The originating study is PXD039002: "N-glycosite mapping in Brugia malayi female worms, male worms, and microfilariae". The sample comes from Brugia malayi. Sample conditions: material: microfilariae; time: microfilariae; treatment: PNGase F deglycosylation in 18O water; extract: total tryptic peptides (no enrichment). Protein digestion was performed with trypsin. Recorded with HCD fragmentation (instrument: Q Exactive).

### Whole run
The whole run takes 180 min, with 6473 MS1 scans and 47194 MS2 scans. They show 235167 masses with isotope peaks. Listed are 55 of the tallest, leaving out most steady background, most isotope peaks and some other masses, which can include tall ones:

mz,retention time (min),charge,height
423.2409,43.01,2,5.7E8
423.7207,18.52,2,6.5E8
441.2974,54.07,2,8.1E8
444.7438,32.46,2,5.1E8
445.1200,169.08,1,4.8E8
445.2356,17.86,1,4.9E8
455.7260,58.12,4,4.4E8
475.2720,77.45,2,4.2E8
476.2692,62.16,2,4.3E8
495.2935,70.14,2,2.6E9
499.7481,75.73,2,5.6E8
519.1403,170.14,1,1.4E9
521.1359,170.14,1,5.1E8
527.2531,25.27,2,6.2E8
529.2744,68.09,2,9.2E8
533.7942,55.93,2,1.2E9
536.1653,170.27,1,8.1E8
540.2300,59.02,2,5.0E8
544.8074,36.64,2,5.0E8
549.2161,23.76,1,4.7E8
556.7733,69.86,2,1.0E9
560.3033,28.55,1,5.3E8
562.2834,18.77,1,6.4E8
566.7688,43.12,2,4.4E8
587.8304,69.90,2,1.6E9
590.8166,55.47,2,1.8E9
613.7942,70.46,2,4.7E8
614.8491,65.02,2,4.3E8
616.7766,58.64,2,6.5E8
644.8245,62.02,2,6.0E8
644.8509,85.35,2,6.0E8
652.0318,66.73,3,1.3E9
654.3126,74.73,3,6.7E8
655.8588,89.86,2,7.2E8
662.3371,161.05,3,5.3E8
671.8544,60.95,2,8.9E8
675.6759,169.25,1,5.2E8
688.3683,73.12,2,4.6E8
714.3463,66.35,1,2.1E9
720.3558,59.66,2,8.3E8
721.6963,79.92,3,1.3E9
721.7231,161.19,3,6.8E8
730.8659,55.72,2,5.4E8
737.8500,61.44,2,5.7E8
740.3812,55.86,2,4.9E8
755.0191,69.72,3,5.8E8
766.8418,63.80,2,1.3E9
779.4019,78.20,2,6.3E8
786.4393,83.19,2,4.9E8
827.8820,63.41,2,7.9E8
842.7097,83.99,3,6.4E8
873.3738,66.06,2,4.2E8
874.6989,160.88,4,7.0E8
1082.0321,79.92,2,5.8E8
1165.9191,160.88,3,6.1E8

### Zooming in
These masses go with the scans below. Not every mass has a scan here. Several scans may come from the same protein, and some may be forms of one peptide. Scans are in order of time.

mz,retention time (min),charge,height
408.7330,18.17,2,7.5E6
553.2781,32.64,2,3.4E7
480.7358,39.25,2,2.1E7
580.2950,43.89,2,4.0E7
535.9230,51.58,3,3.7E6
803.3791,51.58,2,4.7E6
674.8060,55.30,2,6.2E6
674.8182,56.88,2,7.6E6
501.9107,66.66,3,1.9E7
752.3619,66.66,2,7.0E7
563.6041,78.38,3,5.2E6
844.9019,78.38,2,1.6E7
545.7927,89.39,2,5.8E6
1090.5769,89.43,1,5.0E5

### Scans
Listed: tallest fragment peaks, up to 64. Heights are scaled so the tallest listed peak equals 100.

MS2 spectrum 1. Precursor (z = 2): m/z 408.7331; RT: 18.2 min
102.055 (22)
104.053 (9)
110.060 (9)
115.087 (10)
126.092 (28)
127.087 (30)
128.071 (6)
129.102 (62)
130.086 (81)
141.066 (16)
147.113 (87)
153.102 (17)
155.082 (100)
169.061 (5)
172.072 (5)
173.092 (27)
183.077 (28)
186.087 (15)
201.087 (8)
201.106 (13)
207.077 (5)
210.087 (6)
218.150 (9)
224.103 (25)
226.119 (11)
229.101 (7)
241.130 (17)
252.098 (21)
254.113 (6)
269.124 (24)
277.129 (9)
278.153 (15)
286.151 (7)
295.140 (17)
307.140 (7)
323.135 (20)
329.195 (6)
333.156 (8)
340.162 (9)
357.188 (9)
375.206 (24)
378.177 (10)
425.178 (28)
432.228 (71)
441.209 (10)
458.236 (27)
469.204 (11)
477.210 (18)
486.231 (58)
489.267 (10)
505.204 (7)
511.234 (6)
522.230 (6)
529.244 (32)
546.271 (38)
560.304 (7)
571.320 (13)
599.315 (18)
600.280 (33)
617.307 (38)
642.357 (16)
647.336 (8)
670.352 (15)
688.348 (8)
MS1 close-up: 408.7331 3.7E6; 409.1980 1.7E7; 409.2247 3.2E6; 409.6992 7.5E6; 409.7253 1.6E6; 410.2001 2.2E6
Rank 1: REAELAK, 98%
Labelled peaks:
102.055 (22) imm(E)
104.053 (9) ?
110.060 (9) ?
115.087 (10) ?
126.092 (28) ?
127.087 (30) ?
128.071 (6) ?
129.102 (62) y1-H2O
130.086 (81) y1-NH3
141.066 (16) ?
147.113 (87) y1
153.102 (17) ?
155.082 (100) ?
169.061 (5) ?
172.072 (5) ?
173.092 (27) ?
183.077 (28) ?
186.087 (15) ?
201.087 (8) ?
201.106 (13) ?
207.077 (5) ?
210.087 (6) ?
218.150 (9) y2
224.103 (25) ?
226.119 (11) ?
229.101 (7) ?
241.130 (17) ?
252.098 (21) ?
254.113 (6) ?
269.124 (24) b2-NH3
277.129 (9) ?
278.153 (15) ?
286.151 (7) b2
295.140 (17) ?
307.140 (7) ?
323.135 (20) ?
329.195 (6) a3
333.156 (8) ?
340.162 (9) b3-NH3
357.188 (9) b3
375.206 (24) ?
378.177 (10) ?
425.178 (28) ?
432.228 (71) ?
441.209 (10) ?
458.236 (27) a4
469.204 (11) b4-NH3
477.210 (18) ?
486.231 (58) b4
489.267 (10) ?
505.204 (7) ?
511.234 (6) ?
522.230 (6) ?
529.244 (32) ?
546.271 (38) ?
560.304 (7) ?
571.320 (13) a5
599.315 (18) b5
600.280 (33) ?
617.307 (38) ?
642.357 (16) a6
647.336 (8) ?
670.352 (15) b6
688.348 (8) ?

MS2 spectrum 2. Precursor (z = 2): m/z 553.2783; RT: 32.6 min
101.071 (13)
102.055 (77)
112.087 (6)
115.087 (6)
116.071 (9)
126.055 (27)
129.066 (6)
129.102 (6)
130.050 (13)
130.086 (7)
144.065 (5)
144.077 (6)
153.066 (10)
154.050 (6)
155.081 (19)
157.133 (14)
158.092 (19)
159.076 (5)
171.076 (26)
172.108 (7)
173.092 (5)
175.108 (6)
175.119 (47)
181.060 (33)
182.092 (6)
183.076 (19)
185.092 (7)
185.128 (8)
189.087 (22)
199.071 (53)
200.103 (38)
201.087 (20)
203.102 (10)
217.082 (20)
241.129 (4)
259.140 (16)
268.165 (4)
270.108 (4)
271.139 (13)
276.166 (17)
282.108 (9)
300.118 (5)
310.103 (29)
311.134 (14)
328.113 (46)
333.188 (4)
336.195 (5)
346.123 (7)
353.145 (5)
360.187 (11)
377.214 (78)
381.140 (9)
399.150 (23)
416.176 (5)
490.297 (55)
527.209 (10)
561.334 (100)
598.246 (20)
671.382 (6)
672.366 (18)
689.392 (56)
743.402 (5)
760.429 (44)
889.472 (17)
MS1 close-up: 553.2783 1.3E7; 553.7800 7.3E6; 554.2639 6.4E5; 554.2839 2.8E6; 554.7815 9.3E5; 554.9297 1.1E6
Rank 1: ESEAQAITTR, 99%
Labelled peaks:
101.071 (13) imm(Q)
102.055 (77) a1
112.087 (6) imm(R-NH3)
115.087 (6) ?
116.071 (9) ?
126.055 (27) ?
129.066 (6) ?
129.102 (6) ?
130.050 (13) ?
130.086 (7) ?
144.065 (5) ?
144.077 (6) ?
153.066 (10) ?
154.050 (6) ?
155.081 (19) ?
157.133 (14) internal AI-CO
158.092 (19) y1-NH3
159.076 (5) ?
171.076 (26) ?
172.108 (7) internal AQ-CO
173.092 (5) internal EA-CO
175.108 (6) internal TT-CO
175.119 (47) y1
181.060 (33) ?
182.092 (6) ?
183.076 (19) internal EA-H2O
185.092 (7) internal TT-H2O
185.128 (8) internal AI
189.087 (22) a2
199.071 (53) b2-H2O
200.103 (38) internal AQ
201.087 (20) internal EA
203.102 (10) internal TT
217.082 (20) b2
241.129 (4) ?
259.140 (16) y2-NH3
268.165 (4) ?
270.108 (4) ?
271.139 (13) internal AQA
276.166 (17) y2
282.108 (9) ?
300.118 (5) ?
310.103 (29) ?
311.134 (14) ?
328.113 (46) b3-H2O
333.188 (4) ?
336.195 (5) y6-H2O^2+
346.123 (7) b3
353.145 (5) ?
360.187 (11) y3-NH3
377.214 (78) y3
381.140 (9) ?
399.150 (23) b4-H2O
416.176 (5) internal SEAQ
490.297 (55) y4
527.209 (10) b5-H2O
561.334 (100) y5
598.246 (20) b6-H2O
671.382 (6) y6-H2O
672.366 (18) y6-NH3
689.392 (56) y6
743.402 (5) y7-NH3
760.429 (44) y7
889.472 (17) y8

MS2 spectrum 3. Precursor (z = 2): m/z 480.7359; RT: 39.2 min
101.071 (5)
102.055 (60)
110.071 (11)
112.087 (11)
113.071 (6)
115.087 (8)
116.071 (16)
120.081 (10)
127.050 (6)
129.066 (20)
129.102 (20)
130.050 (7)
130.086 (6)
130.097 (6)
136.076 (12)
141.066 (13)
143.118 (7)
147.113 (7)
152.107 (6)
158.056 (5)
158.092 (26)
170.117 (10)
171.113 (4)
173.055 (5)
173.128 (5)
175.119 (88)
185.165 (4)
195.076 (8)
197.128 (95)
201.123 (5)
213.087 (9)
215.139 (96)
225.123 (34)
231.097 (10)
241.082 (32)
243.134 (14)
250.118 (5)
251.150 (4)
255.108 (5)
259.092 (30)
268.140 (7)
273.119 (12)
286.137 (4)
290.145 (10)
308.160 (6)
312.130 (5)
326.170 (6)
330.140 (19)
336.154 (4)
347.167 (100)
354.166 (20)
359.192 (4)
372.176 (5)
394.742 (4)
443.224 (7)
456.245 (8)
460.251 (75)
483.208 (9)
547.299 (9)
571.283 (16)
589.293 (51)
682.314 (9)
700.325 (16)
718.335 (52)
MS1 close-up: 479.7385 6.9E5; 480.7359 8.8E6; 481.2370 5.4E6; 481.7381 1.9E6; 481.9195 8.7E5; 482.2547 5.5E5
Rank 1: ELEELGDR, 99%
Labelled peaks:
101.071 (5) ?
102.055 (60) a1
110.071 (11) ?
112.087 (11) imm(R-NH3)
113.071 (6) ?
115.087 (8) ?
116.071 (16) ?
120.081 (10) ?
127.050 (6) ?
129.066 (20) ?
129.102 (20) ?
130.050 (7) ?
130.086 (6) ?
130.097 (6) ?
136.076 (12) ?
141.066 (13) ?
143.118 (7) internal LG-CO
147.113 (7) ?
152.107 (6) ?
158.056 (5) ?
158.092 (26) y1-NH3
170.117 (10) ?
171.113 (4) internal LG
173.055 (5) internal GD
173.128 (5) ?
175.119 (88) y1
185.165 (4) ?
195.076 (8) ?
197.128 (95) ?
201.123 (5) ?
213.087 (9) ?
215.139 (96) a2
225.123 (34) b2-H2O
231.097 (10) internal EE-CO
241.082 (32) internal EE-H2O
243.134 (14) b2
250.118 (5) ?
251.150 (4) ?
255.108 (5) ?
259.092 (30) internal EE
268.140 (7) ?
273.119 (12) y2-NH3
286.137 (4) internal LGD
290.145 (10) y2
308.160 (6) ?
312.130 (5) ?
326.170 (6) ?
330.140 (19) y3-NH3
336.154 (4) ?
347.167 (100) y3
354.166 (20) b3-H2O
359.192 (4) ?
372.176 (5) b3
394.742 (4) ?
443.224 (7) y4-NH3
456.245 (8) ?
460.251 (75) y4
483.208 (9) b4-H2O
547.299 (9) ?
571.283 (16) y5-H2O
589.293 (51) y5
682.314 (9) ?
700.325 (16) y6-H2O
718.335 (52) y6

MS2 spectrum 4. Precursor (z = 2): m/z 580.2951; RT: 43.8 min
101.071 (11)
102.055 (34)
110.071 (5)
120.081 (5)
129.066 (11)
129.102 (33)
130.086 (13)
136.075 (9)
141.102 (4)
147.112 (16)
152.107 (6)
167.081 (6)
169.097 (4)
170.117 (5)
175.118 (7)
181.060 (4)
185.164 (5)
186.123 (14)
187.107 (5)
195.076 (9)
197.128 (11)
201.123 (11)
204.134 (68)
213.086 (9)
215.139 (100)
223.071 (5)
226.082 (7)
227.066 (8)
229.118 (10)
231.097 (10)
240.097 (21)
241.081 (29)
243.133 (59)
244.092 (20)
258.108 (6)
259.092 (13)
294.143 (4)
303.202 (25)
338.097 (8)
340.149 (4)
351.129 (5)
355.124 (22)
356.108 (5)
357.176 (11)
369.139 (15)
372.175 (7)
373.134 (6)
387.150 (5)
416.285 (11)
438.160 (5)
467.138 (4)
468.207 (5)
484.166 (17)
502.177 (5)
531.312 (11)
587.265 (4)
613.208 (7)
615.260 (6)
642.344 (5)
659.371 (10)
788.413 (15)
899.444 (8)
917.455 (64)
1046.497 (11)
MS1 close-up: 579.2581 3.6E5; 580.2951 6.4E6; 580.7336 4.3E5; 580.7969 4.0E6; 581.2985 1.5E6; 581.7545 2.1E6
Rank 1: LEEEQDLVGK, 99%
Labelled peaks:
101.071 (11) imm(Q)
102.055 (34) imm(E)
110.071 (5) ?
120.081 (5) ?
129.066 (11) ?
129.102 (33) y1-H2O
130.086 (13) y1-NH3
136.075 (9) ?
141.102 (4) ?
147.112 (16) y1
152.107 (6) ?
167.081 (6) ?
169.097 (4) ?
170.117 (5) ?
175.118 (7) ?
181.060 (4) ?
185.164 (5) ?
186.123 (14) y2-H2O
187.107 (5) y2-NH3
195.076 (9) ?
197.128 (11) ?
201.123 (11) internal DL-CO
204.134 (68) y2
213.086 (9) ?
215.139 (100) a2
223.071 (5) ?
226.082 (7) ?
227.066 (8) ?
229.118 (10) internal DL
231.097 (10) internal EE-CO
240.097 (21) internal EQ-H2O
241.081 (29) internal EE-H2O
243.133 (59) b2
244.092 (20) internal QD
258.108 (6) internal EQ
259.092 (13) internal EE
294.143 (4) ?
303.202 (25) y3
338.097 (8) ?
340.149 (4) ?
351.129 (5) ?
355.124 (22) internal EQD-H2O
356.108 (5) ?
357.176 (11) internal QDL
369.139 (15) internal EEQ-H2O
372.175 (7) b3
373.134 (6) internal EQD
387.150 (5) internal EEQ
416.285 (11) y4
438.160 (5) ?
467.138 (4) ?
468.207 (5) ?
484.166 (17) ?
502.177 (5) internal EEQD
531.312 (11) y5
587.265 (4) ?
613.208 (7) ?
615.260 (6) ?
642.344 (5) y6-NH3
659.371 (10) y6
788.413 (15) y7
899.444 (8) y8-H2O
917.455 (64) y8
1046.497 (11) y9

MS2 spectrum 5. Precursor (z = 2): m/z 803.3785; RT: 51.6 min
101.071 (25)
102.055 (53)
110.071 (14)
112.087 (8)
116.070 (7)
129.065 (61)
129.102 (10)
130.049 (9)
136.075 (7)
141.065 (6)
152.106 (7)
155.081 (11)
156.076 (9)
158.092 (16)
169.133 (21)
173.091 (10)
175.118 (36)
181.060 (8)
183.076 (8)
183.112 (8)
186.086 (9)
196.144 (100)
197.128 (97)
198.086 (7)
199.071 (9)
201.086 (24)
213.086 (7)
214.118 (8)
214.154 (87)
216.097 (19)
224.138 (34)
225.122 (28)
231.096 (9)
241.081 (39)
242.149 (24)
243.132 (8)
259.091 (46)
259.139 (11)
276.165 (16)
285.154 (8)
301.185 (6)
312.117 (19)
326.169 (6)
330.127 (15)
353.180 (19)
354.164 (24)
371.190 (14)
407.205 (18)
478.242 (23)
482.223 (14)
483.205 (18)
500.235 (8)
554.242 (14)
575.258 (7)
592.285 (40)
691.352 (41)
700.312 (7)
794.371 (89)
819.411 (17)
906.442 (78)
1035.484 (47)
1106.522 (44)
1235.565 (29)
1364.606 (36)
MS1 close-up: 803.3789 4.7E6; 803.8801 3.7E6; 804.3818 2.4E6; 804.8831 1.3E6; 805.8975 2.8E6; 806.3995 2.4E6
Rank 1: QIEEAESQVNAMTR, 99%
Labelled peaks:
101.071 (25) a1
102.055 (53) imm(E)
110.071 (14) ?
112.087 (8) imm(R-NH3)
116.070 (7) ?
129.065 (61) ?
129.102 (10) ?
130.049 (9) ?
136.075 (7) ?
141.065 (6) ?
152.106 (7) ?
155.081 (11) ?
156.076 (9) ?
158.092 (16) y1-NH3
169.133 (21) ?
173.091 (10) internal EA-CO
175.118 (36) y1
181.060 (8) ?
183.076 (8) internal EA-H2O
183.112 (8) ?
186.086 (9) internal NA
196.144 (100) ?
197.128 (97) ?
198.086 (7) internal SQ-H2O
199.071 (9) ?
201.086 (24) internal EA
213.086 (7) ?
214.118 (8) internal VN
214.154 (87) a2
216.097 (19) internal SQ
224.138 (34) b2-H2O
225.122 (28) b2-NH3
231.096 (9) internal EE-CO
241.081 (39) internal EE-H2O
242.149 (24) b2
243.132 (8) internal IE
259.091 (46) internal EE
259.139 (11) y2-NH3
276.165 (16) y2
285.154 (8) internal VNA
301.185 (6) ?
312.117 (19) internal EEA-H2O
326.169 (6) ?
330.127 (15) internal EEA
353.180 (19) b3-H2O
354.164 (24) b3-NH3
371.190 (14) b3
407.205 (18) y3
478.242 (23) y4
482.223 (14) b4-H2O
483.205 (18) b4-NH3
500.235 (8) b4
554.242 (14) b5-NH3
575.258 (7) y5-NH3
592.285 (40) y5
691.352 (41) y6
700.312 (7) b6
794.371 (89) p-H2O^2+
819.411 (17) y7
906.442 (78) y8
1035.484 (47) y9
1106.522 (44) y10
1235.565 (29) y11
1364.606 (36) y12

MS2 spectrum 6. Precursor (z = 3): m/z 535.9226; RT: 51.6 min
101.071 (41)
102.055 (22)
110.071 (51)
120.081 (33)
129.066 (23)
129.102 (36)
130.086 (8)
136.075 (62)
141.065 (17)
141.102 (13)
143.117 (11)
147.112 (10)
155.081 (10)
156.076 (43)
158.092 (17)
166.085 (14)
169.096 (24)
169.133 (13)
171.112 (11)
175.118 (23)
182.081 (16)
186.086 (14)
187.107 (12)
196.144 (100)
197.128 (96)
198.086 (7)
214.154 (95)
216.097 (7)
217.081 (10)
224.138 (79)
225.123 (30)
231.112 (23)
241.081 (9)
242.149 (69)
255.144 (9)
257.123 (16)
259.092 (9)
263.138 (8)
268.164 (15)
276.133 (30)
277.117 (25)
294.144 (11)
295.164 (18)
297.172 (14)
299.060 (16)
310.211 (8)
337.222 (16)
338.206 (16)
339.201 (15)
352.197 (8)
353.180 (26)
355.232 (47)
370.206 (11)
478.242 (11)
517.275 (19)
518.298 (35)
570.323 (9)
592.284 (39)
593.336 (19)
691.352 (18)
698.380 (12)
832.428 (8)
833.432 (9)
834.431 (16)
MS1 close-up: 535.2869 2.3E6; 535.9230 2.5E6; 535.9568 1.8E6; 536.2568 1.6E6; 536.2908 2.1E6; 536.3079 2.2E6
Same neutral mass as scan 5, in a different charge state and at about the same time. Recurring here: that scan's b2, y1, y4, y5 and y6.
Rank 1: QIEEAESQVNAMTR, 90%
Labelled peaks:
101.071 (41) a1
102.055 (22) imm(E)
110.071 (51) ?
120.081 (33) ?
129.066 (23) ?
129.102 (36) ?
130.086 (8) ?
136.075 (62) ?
141.065 (17) ?
141.102 (13) ?
143.117 (11) ?
147.112 (10) ?
155.081 (10) ?
156.076 (43) ?
158.092 (17) y1-NH3
166.085 (14) ?
169.096 (24) ?
169.133 (13) ?
171.112 (11) ?
175.118 (23) y1
182.081 (16) ?
186.086 (14) ?
187.107 (12) ?
196.144 (100) ?
197.128 (96) ?
198.086 (7) ?
214.154 (95) a2
216.097 (7) ?
217.081 (10) ?
224.138 (79) b2-H2O
225.123 (30) b2-NH3
231.112 (23) y4-NH3^2+
241.081 (9) ?
242.149 (69) b2
255.144 (9) ?
257.123 (16) ?
259.092 (9) ?
263.138 (8) ?
268.164 (15) ?
276.133 (30) ?
277.117 (25) ?
294.144 (11) ?
295.164 (18) ?
297.172 (14) ?
299.060 (16) ?
310.211 (8) ?
337.222 (16) ?
338.206 (16) ?
339.201 (15) ?
352.197 (8) ?
353.180 (26) b3-H2O
355.232 (47) ?
370.206 (11) ?
478.242 (11) y4
517.275 (19) ?
518.298 (35) ?
570.323 (9) ?
592.284 (39) y5
593.336 (19) ?
691.352 (18) y6
698.380 (12) ?
832.428 (8) ?
833.432 (9) ?
834.431 (16) ?

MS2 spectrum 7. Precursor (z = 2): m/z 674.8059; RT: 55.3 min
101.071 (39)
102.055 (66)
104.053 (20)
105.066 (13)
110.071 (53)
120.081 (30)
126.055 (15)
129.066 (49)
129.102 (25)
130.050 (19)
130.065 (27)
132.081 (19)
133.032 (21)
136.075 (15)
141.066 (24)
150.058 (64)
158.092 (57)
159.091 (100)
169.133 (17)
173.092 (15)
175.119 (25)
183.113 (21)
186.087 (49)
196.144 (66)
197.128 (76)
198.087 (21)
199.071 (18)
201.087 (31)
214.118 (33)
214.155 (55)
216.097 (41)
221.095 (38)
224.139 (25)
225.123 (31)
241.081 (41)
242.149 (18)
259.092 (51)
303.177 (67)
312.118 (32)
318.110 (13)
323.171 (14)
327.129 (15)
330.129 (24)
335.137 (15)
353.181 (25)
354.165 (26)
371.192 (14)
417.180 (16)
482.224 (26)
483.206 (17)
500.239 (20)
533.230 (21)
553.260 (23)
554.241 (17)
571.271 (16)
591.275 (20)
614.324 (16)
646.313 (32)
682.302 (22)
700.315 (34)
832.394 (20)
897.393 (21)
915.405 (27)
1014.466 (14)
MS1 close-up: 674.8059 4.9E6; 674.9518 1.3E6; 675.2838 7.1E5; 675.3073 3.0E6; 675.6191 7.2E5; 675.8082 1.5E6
Compared with scan 5, the neutral mass is about 257.15 Da lighter. Shared peaks include scan 5's b2, b3, b4 and b6. Moved by the same mass: that scan's y3 to 150.058 (y1 here), y4 to 221.095 (y2 here), y5 to 335.137 (y3 here).
Rank 1: QIEEAESQVNAM, 99%
Labelled peaks:
101.071 (39) a1
102.055 (66) imm(E)
104.053 (20) imm(M)
105.066 (13) ?
110.071 (53) ?
120.081 (30) ?
126.055 (15) ?
129.066 (49) ?
129.102 (25) ?
130.050 (19) ?
130.065 (27) ?
132.081 (19) ?
133.032 (21) ?
136.075 (15) ?
141.066 (24) ?
150.058 (64) y1
158.092 (57) ?
159.091 (100) ?
169.133 (17) ?
173.092 (15) ?
175.119 (25) ?
183.113 (21) ?
186.087 (49) ?
196.144 (66) ?
197.128 (76) ?
198.087 (21) ?
199.071 (18) ?
201.087 (31) ?
214.118 (33) ?
214.155 (55) a2
216.097 (41) ?
221.095 (38) y2
224.139 (25) b2-H2O
225.123 (31) b2-NH3
241.081 (41) ?
242.149 (18) b2
259.092 (51) ?
303.177 (67) ?
312.118 (32) internal EEA-H2O
318.110 (13) y3-NH3
323.171 (14) ?
327.129 (15) ?
330.129 (24) internal EEA
335.137 (15) y3
353.181 (25) b3-H2O
354.165 (26) b3-NH3
371.192 (14) b3
417.180 (16) y4-NH3
482.224 (26) b4-H2O
483.206 (17) b4-NH3
500.239 (20) b4
533.230 (21) ?
553.260 (23) b5-H2O
554.241 (17) b5-NH3
571.271 (16) b5
591.275 (20) ?
614.324 (16) ?
646.313 (32) ?
682.302 (22) b6-H2O
700.315 (34) b6
832.394 (20) ?
897.393 (21) b8-H2O
915.405 (27) b8
1014.466 (14) b9

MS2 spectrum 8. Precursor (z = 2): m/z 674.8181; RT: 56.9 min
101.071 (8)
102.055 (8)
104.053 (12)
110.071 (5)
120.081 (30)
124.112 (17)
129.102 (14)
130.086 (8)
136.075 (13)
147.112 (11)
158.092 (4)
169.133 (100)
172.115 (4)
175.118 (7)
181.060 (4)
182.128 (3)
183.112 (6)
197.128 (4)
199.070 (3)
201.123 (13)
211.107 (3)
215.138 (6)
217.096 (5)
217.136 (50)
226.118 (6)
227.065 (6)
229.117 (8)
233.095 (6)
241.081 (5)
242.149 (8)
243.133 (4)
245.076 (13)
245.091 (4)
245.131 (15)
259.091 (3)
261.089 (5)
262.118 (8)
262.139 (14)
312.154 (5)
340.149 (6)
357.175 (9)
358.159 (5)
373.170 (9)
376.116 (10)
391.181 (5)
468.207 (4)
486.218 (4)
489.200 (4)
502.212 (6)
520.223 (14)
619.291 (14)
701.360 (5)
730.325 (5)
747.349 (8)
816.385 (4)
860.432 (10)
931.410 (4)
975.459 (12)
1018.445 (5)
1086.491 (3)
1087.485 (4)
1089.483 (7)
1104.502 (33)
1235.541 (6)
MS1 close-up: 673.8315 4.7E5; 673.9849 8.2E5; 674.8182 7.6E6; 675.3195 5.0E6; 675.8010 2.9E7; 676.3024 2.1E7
Rank 1: LMEDLQVEEDK, 99%
Labelled peaks:
101.071 (8) imm(Q)
102.055 (8) imm(E)
104.053 (12) imm(M)
110.071 (5) ?
120.081 (30) ?
124.112 (17) ?
129.102 (14) y1-H2O
130.086 (8) y1-NH3
136.075 (13) ?
147.112 (11) y1
158.092 (4) ?
169.133 (100) ?
172.115 (4) ?
175.118 (7) ?
181.060 (4) ?
182.128 (3) ?
183.112 (6) ?
197.128 (4) ?
199.070 (3) ?
201.123 (13) ?
211.107 (3) ?
215.138 (6) ?
217.096 (5) ?
217.136 (50) a2
226.118 (6) ?
227.065 (6) ?
229.117 (8) ?
233.095 (6) ?
241.081 (5) ?
242.149 (8) ?
243.133 (4) ?
245.076 (13) ?
245.091 (4) ?
245.131 (15) b2
259.091 (3) ?
261.089 (5) ?
262.118 (8) ?
262.139 (14) y2
312.154 (5) ?
340.149 (6) internal EDL-H2O
357.175 (9) internal DLQ
358.159 (5) internal EDL
373.170 (9) y3-H2O
376.116 (10) internal MED
391.181 (5) y3
468.207 (4) ?
486.218 (4) internal EDLQ
489.200 (4) b4
502.212 (6) y4-H2O
520.223 (14) y4
619.291 (14) y5
701.360 (5) ?
730.325 (5) y6-NH3
747.349 (8) y6
816.385 (4) ?
860.432 (10) y7
931.410 (4) ?
975.459 (12) y8
1018.445 (5) ?
1086.491 (3) y9-H2O
1087.485 (4) b9
1089.483 (7) ?
1104.502 (33) y9
1235.541 (6) y10
Looks chimeric with: FNASDDSLYYR/2 at m/z 675.80, with y1 175.118, b2 262.118, y5 701.360, y6 816.385, y7 931.410, y8 1018.445, y9 1089.483

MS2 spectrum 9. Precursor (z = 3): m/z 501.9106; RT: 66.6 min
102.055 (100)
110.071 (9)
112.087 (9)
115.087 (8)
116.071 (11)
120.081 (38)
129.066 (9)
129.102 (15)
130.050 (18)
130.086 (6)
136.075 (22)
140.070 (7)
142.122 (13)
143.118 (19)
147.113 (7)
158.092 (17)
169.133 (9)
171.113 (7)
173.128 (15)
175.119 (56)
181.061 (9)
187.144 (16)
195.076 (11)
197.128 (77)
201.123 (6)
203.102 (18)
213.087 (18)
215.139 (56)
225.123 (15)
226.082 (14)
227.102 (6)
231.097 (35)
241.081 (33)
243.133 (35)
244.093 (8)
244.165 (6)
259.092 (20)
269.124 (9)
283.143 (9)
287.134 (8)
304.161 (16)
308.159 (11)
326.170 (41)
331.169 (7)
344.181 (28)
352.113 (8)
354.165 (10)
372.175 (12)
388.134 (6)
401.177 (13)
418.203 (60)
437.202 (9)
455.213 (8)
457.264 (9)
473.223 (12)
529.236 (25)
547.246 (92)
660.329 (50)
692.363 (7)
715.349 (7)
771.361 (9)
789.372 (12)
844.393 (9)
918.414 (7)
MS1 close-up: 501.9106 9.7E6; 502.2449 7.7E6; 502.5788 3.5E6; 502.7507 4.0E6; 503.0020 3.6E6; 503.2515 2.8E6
Rank 1: ITELEEELENER, 99%
Labelled peaks:
102.055 (100) imm(E)
110.071 (9) ?
112.087 (9) imm(R-NH3)
115.087 (8) ?
116.071 (11) ?
120.081 (38) ?
129.066 (9) ?
129.102 (15) ?
130.050 (18) ?
130.086 (6) ?
136.075 (22) ?
140.070 (7) ?
142.122 (13) ?
143.118 (19) ?
147.113 (7) ?
158.092 (17) y1-NH3
169.133 (9) ?
171.113 (7) ?
173.128 (15) ?
175.119 (56) y1
181.061 (9) ?
187.144 (16) a2
195.076 (11) ?
197.128 (77) b2-H2O
201.123 (6) ?
203.102 (18) internal TE-CO
213.087 (18) internal TE-H2O
215.139 (56) b2
225.123 (15) internal EL-H2O
226.082 (14) internal EN-H2O
227.102 (6) ?
231.097 (35) internal TE
241.081 (33) internal EE-H2O
243.133 (35) internal EL
244.093 (8) internal EN
244.165 (6) ?
259.092 (20) internal EE
269.124 (9) ?
283.143 (9) ?
287.134 (8) y2-NH3
304.161 (16) y2
308.159 (11) ?
326.170 (41) b3-H2O
331.169 (7) ?
344.181 (28) b3
352.113 (8) ?
354.165 (10) internal ELE-H2O
372.175 (12) internal ELE
388.134 (6) internal EEE
401.177 (13) y3-NH3
418.203 (60) y3
437.202 (9) ?
455.213 (8) ?
457.264 (9) b4
473.223 (12) internal TELE
529.236 (25) y4-H2O
547.246 (92) y4
660.329 (50) y5
692.363 (7) ?
715.349 (7) b6
771.361 (9) y6-H2O
789.372 (12) y6
844.393 (9) b7
918.414 (7) y7

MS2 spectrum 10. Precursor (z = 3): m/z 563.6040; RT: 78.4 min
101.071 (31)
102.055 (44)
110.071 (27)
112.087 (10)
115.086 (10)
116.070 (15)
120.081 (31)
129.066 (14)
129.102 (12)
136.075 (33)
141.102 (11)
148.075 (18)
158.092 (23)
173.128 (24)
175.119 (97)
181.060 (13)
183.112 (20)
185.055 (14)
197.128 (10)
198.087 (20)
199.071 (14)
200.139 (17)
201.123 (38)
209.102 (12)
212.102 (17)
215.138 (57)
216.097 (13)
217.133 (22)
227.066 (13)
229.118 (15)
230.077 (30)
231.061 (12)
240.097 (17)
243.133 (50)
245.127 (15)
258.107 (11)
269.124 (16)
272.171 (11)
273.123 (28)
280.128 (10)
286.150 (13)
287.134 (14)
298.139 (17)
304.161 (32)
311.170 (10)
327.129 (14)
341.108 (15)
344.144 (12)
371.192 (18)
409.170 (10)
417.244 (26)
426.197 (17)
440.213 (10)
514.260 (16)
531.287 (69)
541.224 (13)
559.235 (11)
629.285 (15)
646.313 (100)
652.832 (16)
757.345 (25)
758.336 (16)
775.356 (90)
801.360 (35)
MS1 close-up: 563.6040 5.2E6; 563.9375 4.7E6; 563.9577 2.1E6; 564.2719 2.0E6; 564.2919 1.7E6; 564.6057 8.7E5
Rank 1: LEQSLDDLEDNLER, 99%
Labelled peaks:
101.071 (31) imm(Q)
102.055 (44) imm(E)
110.071 (27) ?
112.087 (10) imm(R-NH3)
115.086 (10) ?
116.070 (15) ?
120.081 (31) ?
129.066 (14) ?
129.102 (12) ?
136.075 (33) ?
141.102 (11) ?
148.075 (18) ?
158.092 (23) y1-NH3
173.128 (24) internal SL-CO
175.119 (97) y1
181.060 (13) ?
183.112 (20) internal SL-H2O
185.055 (14) ?
197.128 (10) ?
198.087 (20) internal QS-H2O
199.071 (14) ?
200.139 (17) ?
201.123 (38) internal SL
209.102 (12) ?
212.102 (17) ?
215.138 (57) a2
216.097 (13) internal QS
217.133 (22) ?
227.066 (13) ?
229.118 (15) internal LD
230.077 (30) internal DN
231.061 (12) internal DD
240.097 (17) internal EQ-H2O
243.133 (50) b2
245.127 (15) ?
258.107 (11) internal EQ
269.124 (16) ?
272.171 (11) ?
273.123 (28) ?
280.128 (10) ?
286.150 (13) y2-H2O
287.134 (14) y2-NH3
298.139 (17) ?
304.161 (32) y2
311.170 (10) ?
327.129 (14) ?
341.108 (15) ?
344.144 (12) internal LDD
371.192 (18) b3
409.170 (10) ?
417.244 (26) y3
426.197 (17) ?
440.213 (10) b4-H2O
514.260 (16) y4-NH3
531.287 (69) y4
541.224 (13) ?
559.235 (11) ?
629.285 (15) y5-NH3
646.313 (100) y5
652.832 (16) ?
757.345 (25) y6-H2O
758.336 (16) y6-NH3
775.356 (90) y6
801.360 (35) b7

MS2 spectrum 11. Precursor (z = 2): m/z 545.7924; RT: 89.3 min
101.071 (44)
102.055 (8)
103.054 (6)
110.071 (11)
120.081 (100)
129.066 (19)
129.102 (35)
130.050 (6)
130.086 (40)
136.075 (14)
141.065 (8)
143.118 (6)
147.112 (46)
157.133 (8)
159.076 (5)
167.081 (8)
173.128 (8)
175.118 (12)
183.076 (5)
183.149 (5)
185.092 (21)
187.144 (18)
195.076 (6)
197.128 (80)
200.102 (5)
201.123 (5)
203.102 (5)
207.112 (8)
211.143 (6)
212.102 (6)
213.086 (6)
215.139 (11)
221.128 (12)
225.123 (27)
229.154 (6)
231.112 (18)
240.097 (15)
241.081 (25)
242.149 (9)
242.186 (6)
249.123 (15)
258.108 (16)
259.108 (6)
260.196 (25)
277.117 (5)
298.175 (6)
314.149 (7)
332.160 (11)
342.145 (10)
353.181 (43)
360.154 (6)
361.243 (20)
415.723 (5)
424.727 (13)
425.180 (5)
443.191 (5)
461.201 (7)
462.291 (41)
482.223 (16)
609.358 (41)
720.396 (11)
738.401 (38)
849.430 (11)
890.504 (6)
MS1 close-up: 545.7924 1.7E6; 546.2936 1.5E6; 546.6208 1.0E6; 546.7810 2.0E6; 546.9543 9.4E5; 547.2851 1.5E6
Rank 1: [Gln->pyro-Glu]-QLQEFTTLK, 99%
Labelled peaks:
101.071 (44) imm(Q)
102.055 (8) imm(E)
103.054 (6) ?
110.071 (11) ?
120.081 (100) imm(F)
129.066 (19) ?
129.102 (35) y1-H2O
130.050 (6) ?
130.086 (40) y1-NH3
136.075 (14) ?
141.065 (8) ?
143.118 (6) ?
147.112 (46) y1
157.133 (8) ?
159.076 (5) ?
167.081 (8) ?
173.128 (8) ?
175.118 (12) ?
183.076 (5) ?
183.149 (5) ?
185.092 (21) internal TT-H2O
187.144 (18) internal TL-CO
195.076 (6) ?
197.128 (80) a2
200.102 (5) ?
201.123 (5) ?
203.102 (5) internal TT
207.112 (8) b2-H2O
211.143 (6) ?
212.102 (6) ?
213.086 (6) ?
215.139 (11) internal TL
221.128 (12) internal FT-CO
225.123 (27) b2
229.154 (6) ?
231.112 (18) internal FT-H2O
240.097 (15) internal QE-H2O
241.081 (25) ?
242.149 (9) internal LQ
242.186 (6) y2-H2O
249.123 (15) internal FT
258.108 (16) internal QE
259.108 (6) internal EF-H2O
260.196 (25) y2
277.117 (5) internal EF
298.175 (6) ?
314.149 (7) ?
332.160 (11) ?
342.145 (10) ?
353.181 (43) b3
360.154 (6) ?
361.243 (20) y3
415.723 (5) ?
424.727 (13) y7-H2O^2+
425.180 (5) ?
443.191 (5) ?
461.201 (7) ?
462.291 (41) y4
482.223 (16) b4
609.358 (41) y5
720.396 (11) y6-H2O
738.401 (38) y6
849.430 (11) y7-NH3
890.504 (6) ?

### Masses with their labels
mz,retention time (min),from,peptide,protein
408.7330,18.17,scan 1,REAELAK,bma-unc-54.2
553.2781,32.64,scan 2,ESEAQAITTR,bma-unc-54.2
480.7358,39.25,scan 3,ELEELGDR,bma-unc-54.2
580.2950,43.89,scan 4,LEEEQDLVGK,bma-unc-54.2
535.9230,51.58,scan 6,QIEEAESQVNAMTR,bma-unc-54.2
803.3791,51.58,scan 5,QIEEAESQVNAMTR,bma-unc-54.2
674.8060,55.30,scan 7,QIEEAESQVNAM,bma-unc-54.2
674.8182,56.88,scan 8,LMEDLQVEEDK,bma-unc-54.2
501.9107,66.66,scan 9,ITELEEELENER,bma-unc-54.2
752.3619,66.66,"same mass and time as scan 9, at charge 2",ITELEEELENER,bma-unc-54.2
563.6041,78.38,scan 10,LEQSLDDLEDNLER,bma-unc-54.2
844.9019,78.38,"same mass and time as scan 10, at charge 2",LEQSLDDLEDNLER,bma-unc-54.2
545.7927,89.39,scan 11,[Gln->pyro-Glu]-QLQEFTTLK,bma-unc-54.2
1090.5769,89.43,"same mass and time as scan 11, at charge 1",[Gln->pyro-Glu]-QLQEFTTLK,bma-unc-54.2

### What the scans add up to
- Scans 1, 2, 3, 4, 5, 6, 7, 8, 9, 10 and 11: 10 peptides of BMA-UNC-54 (bma-unc-54.2, A0A0K0JD94). These scans cover residues 1013-1023, 1034-1047, 1091-1110, 1122-1133, 1149-1156, 1174-1180, 1276-1284 and 1297-1310 of its 1957 residues.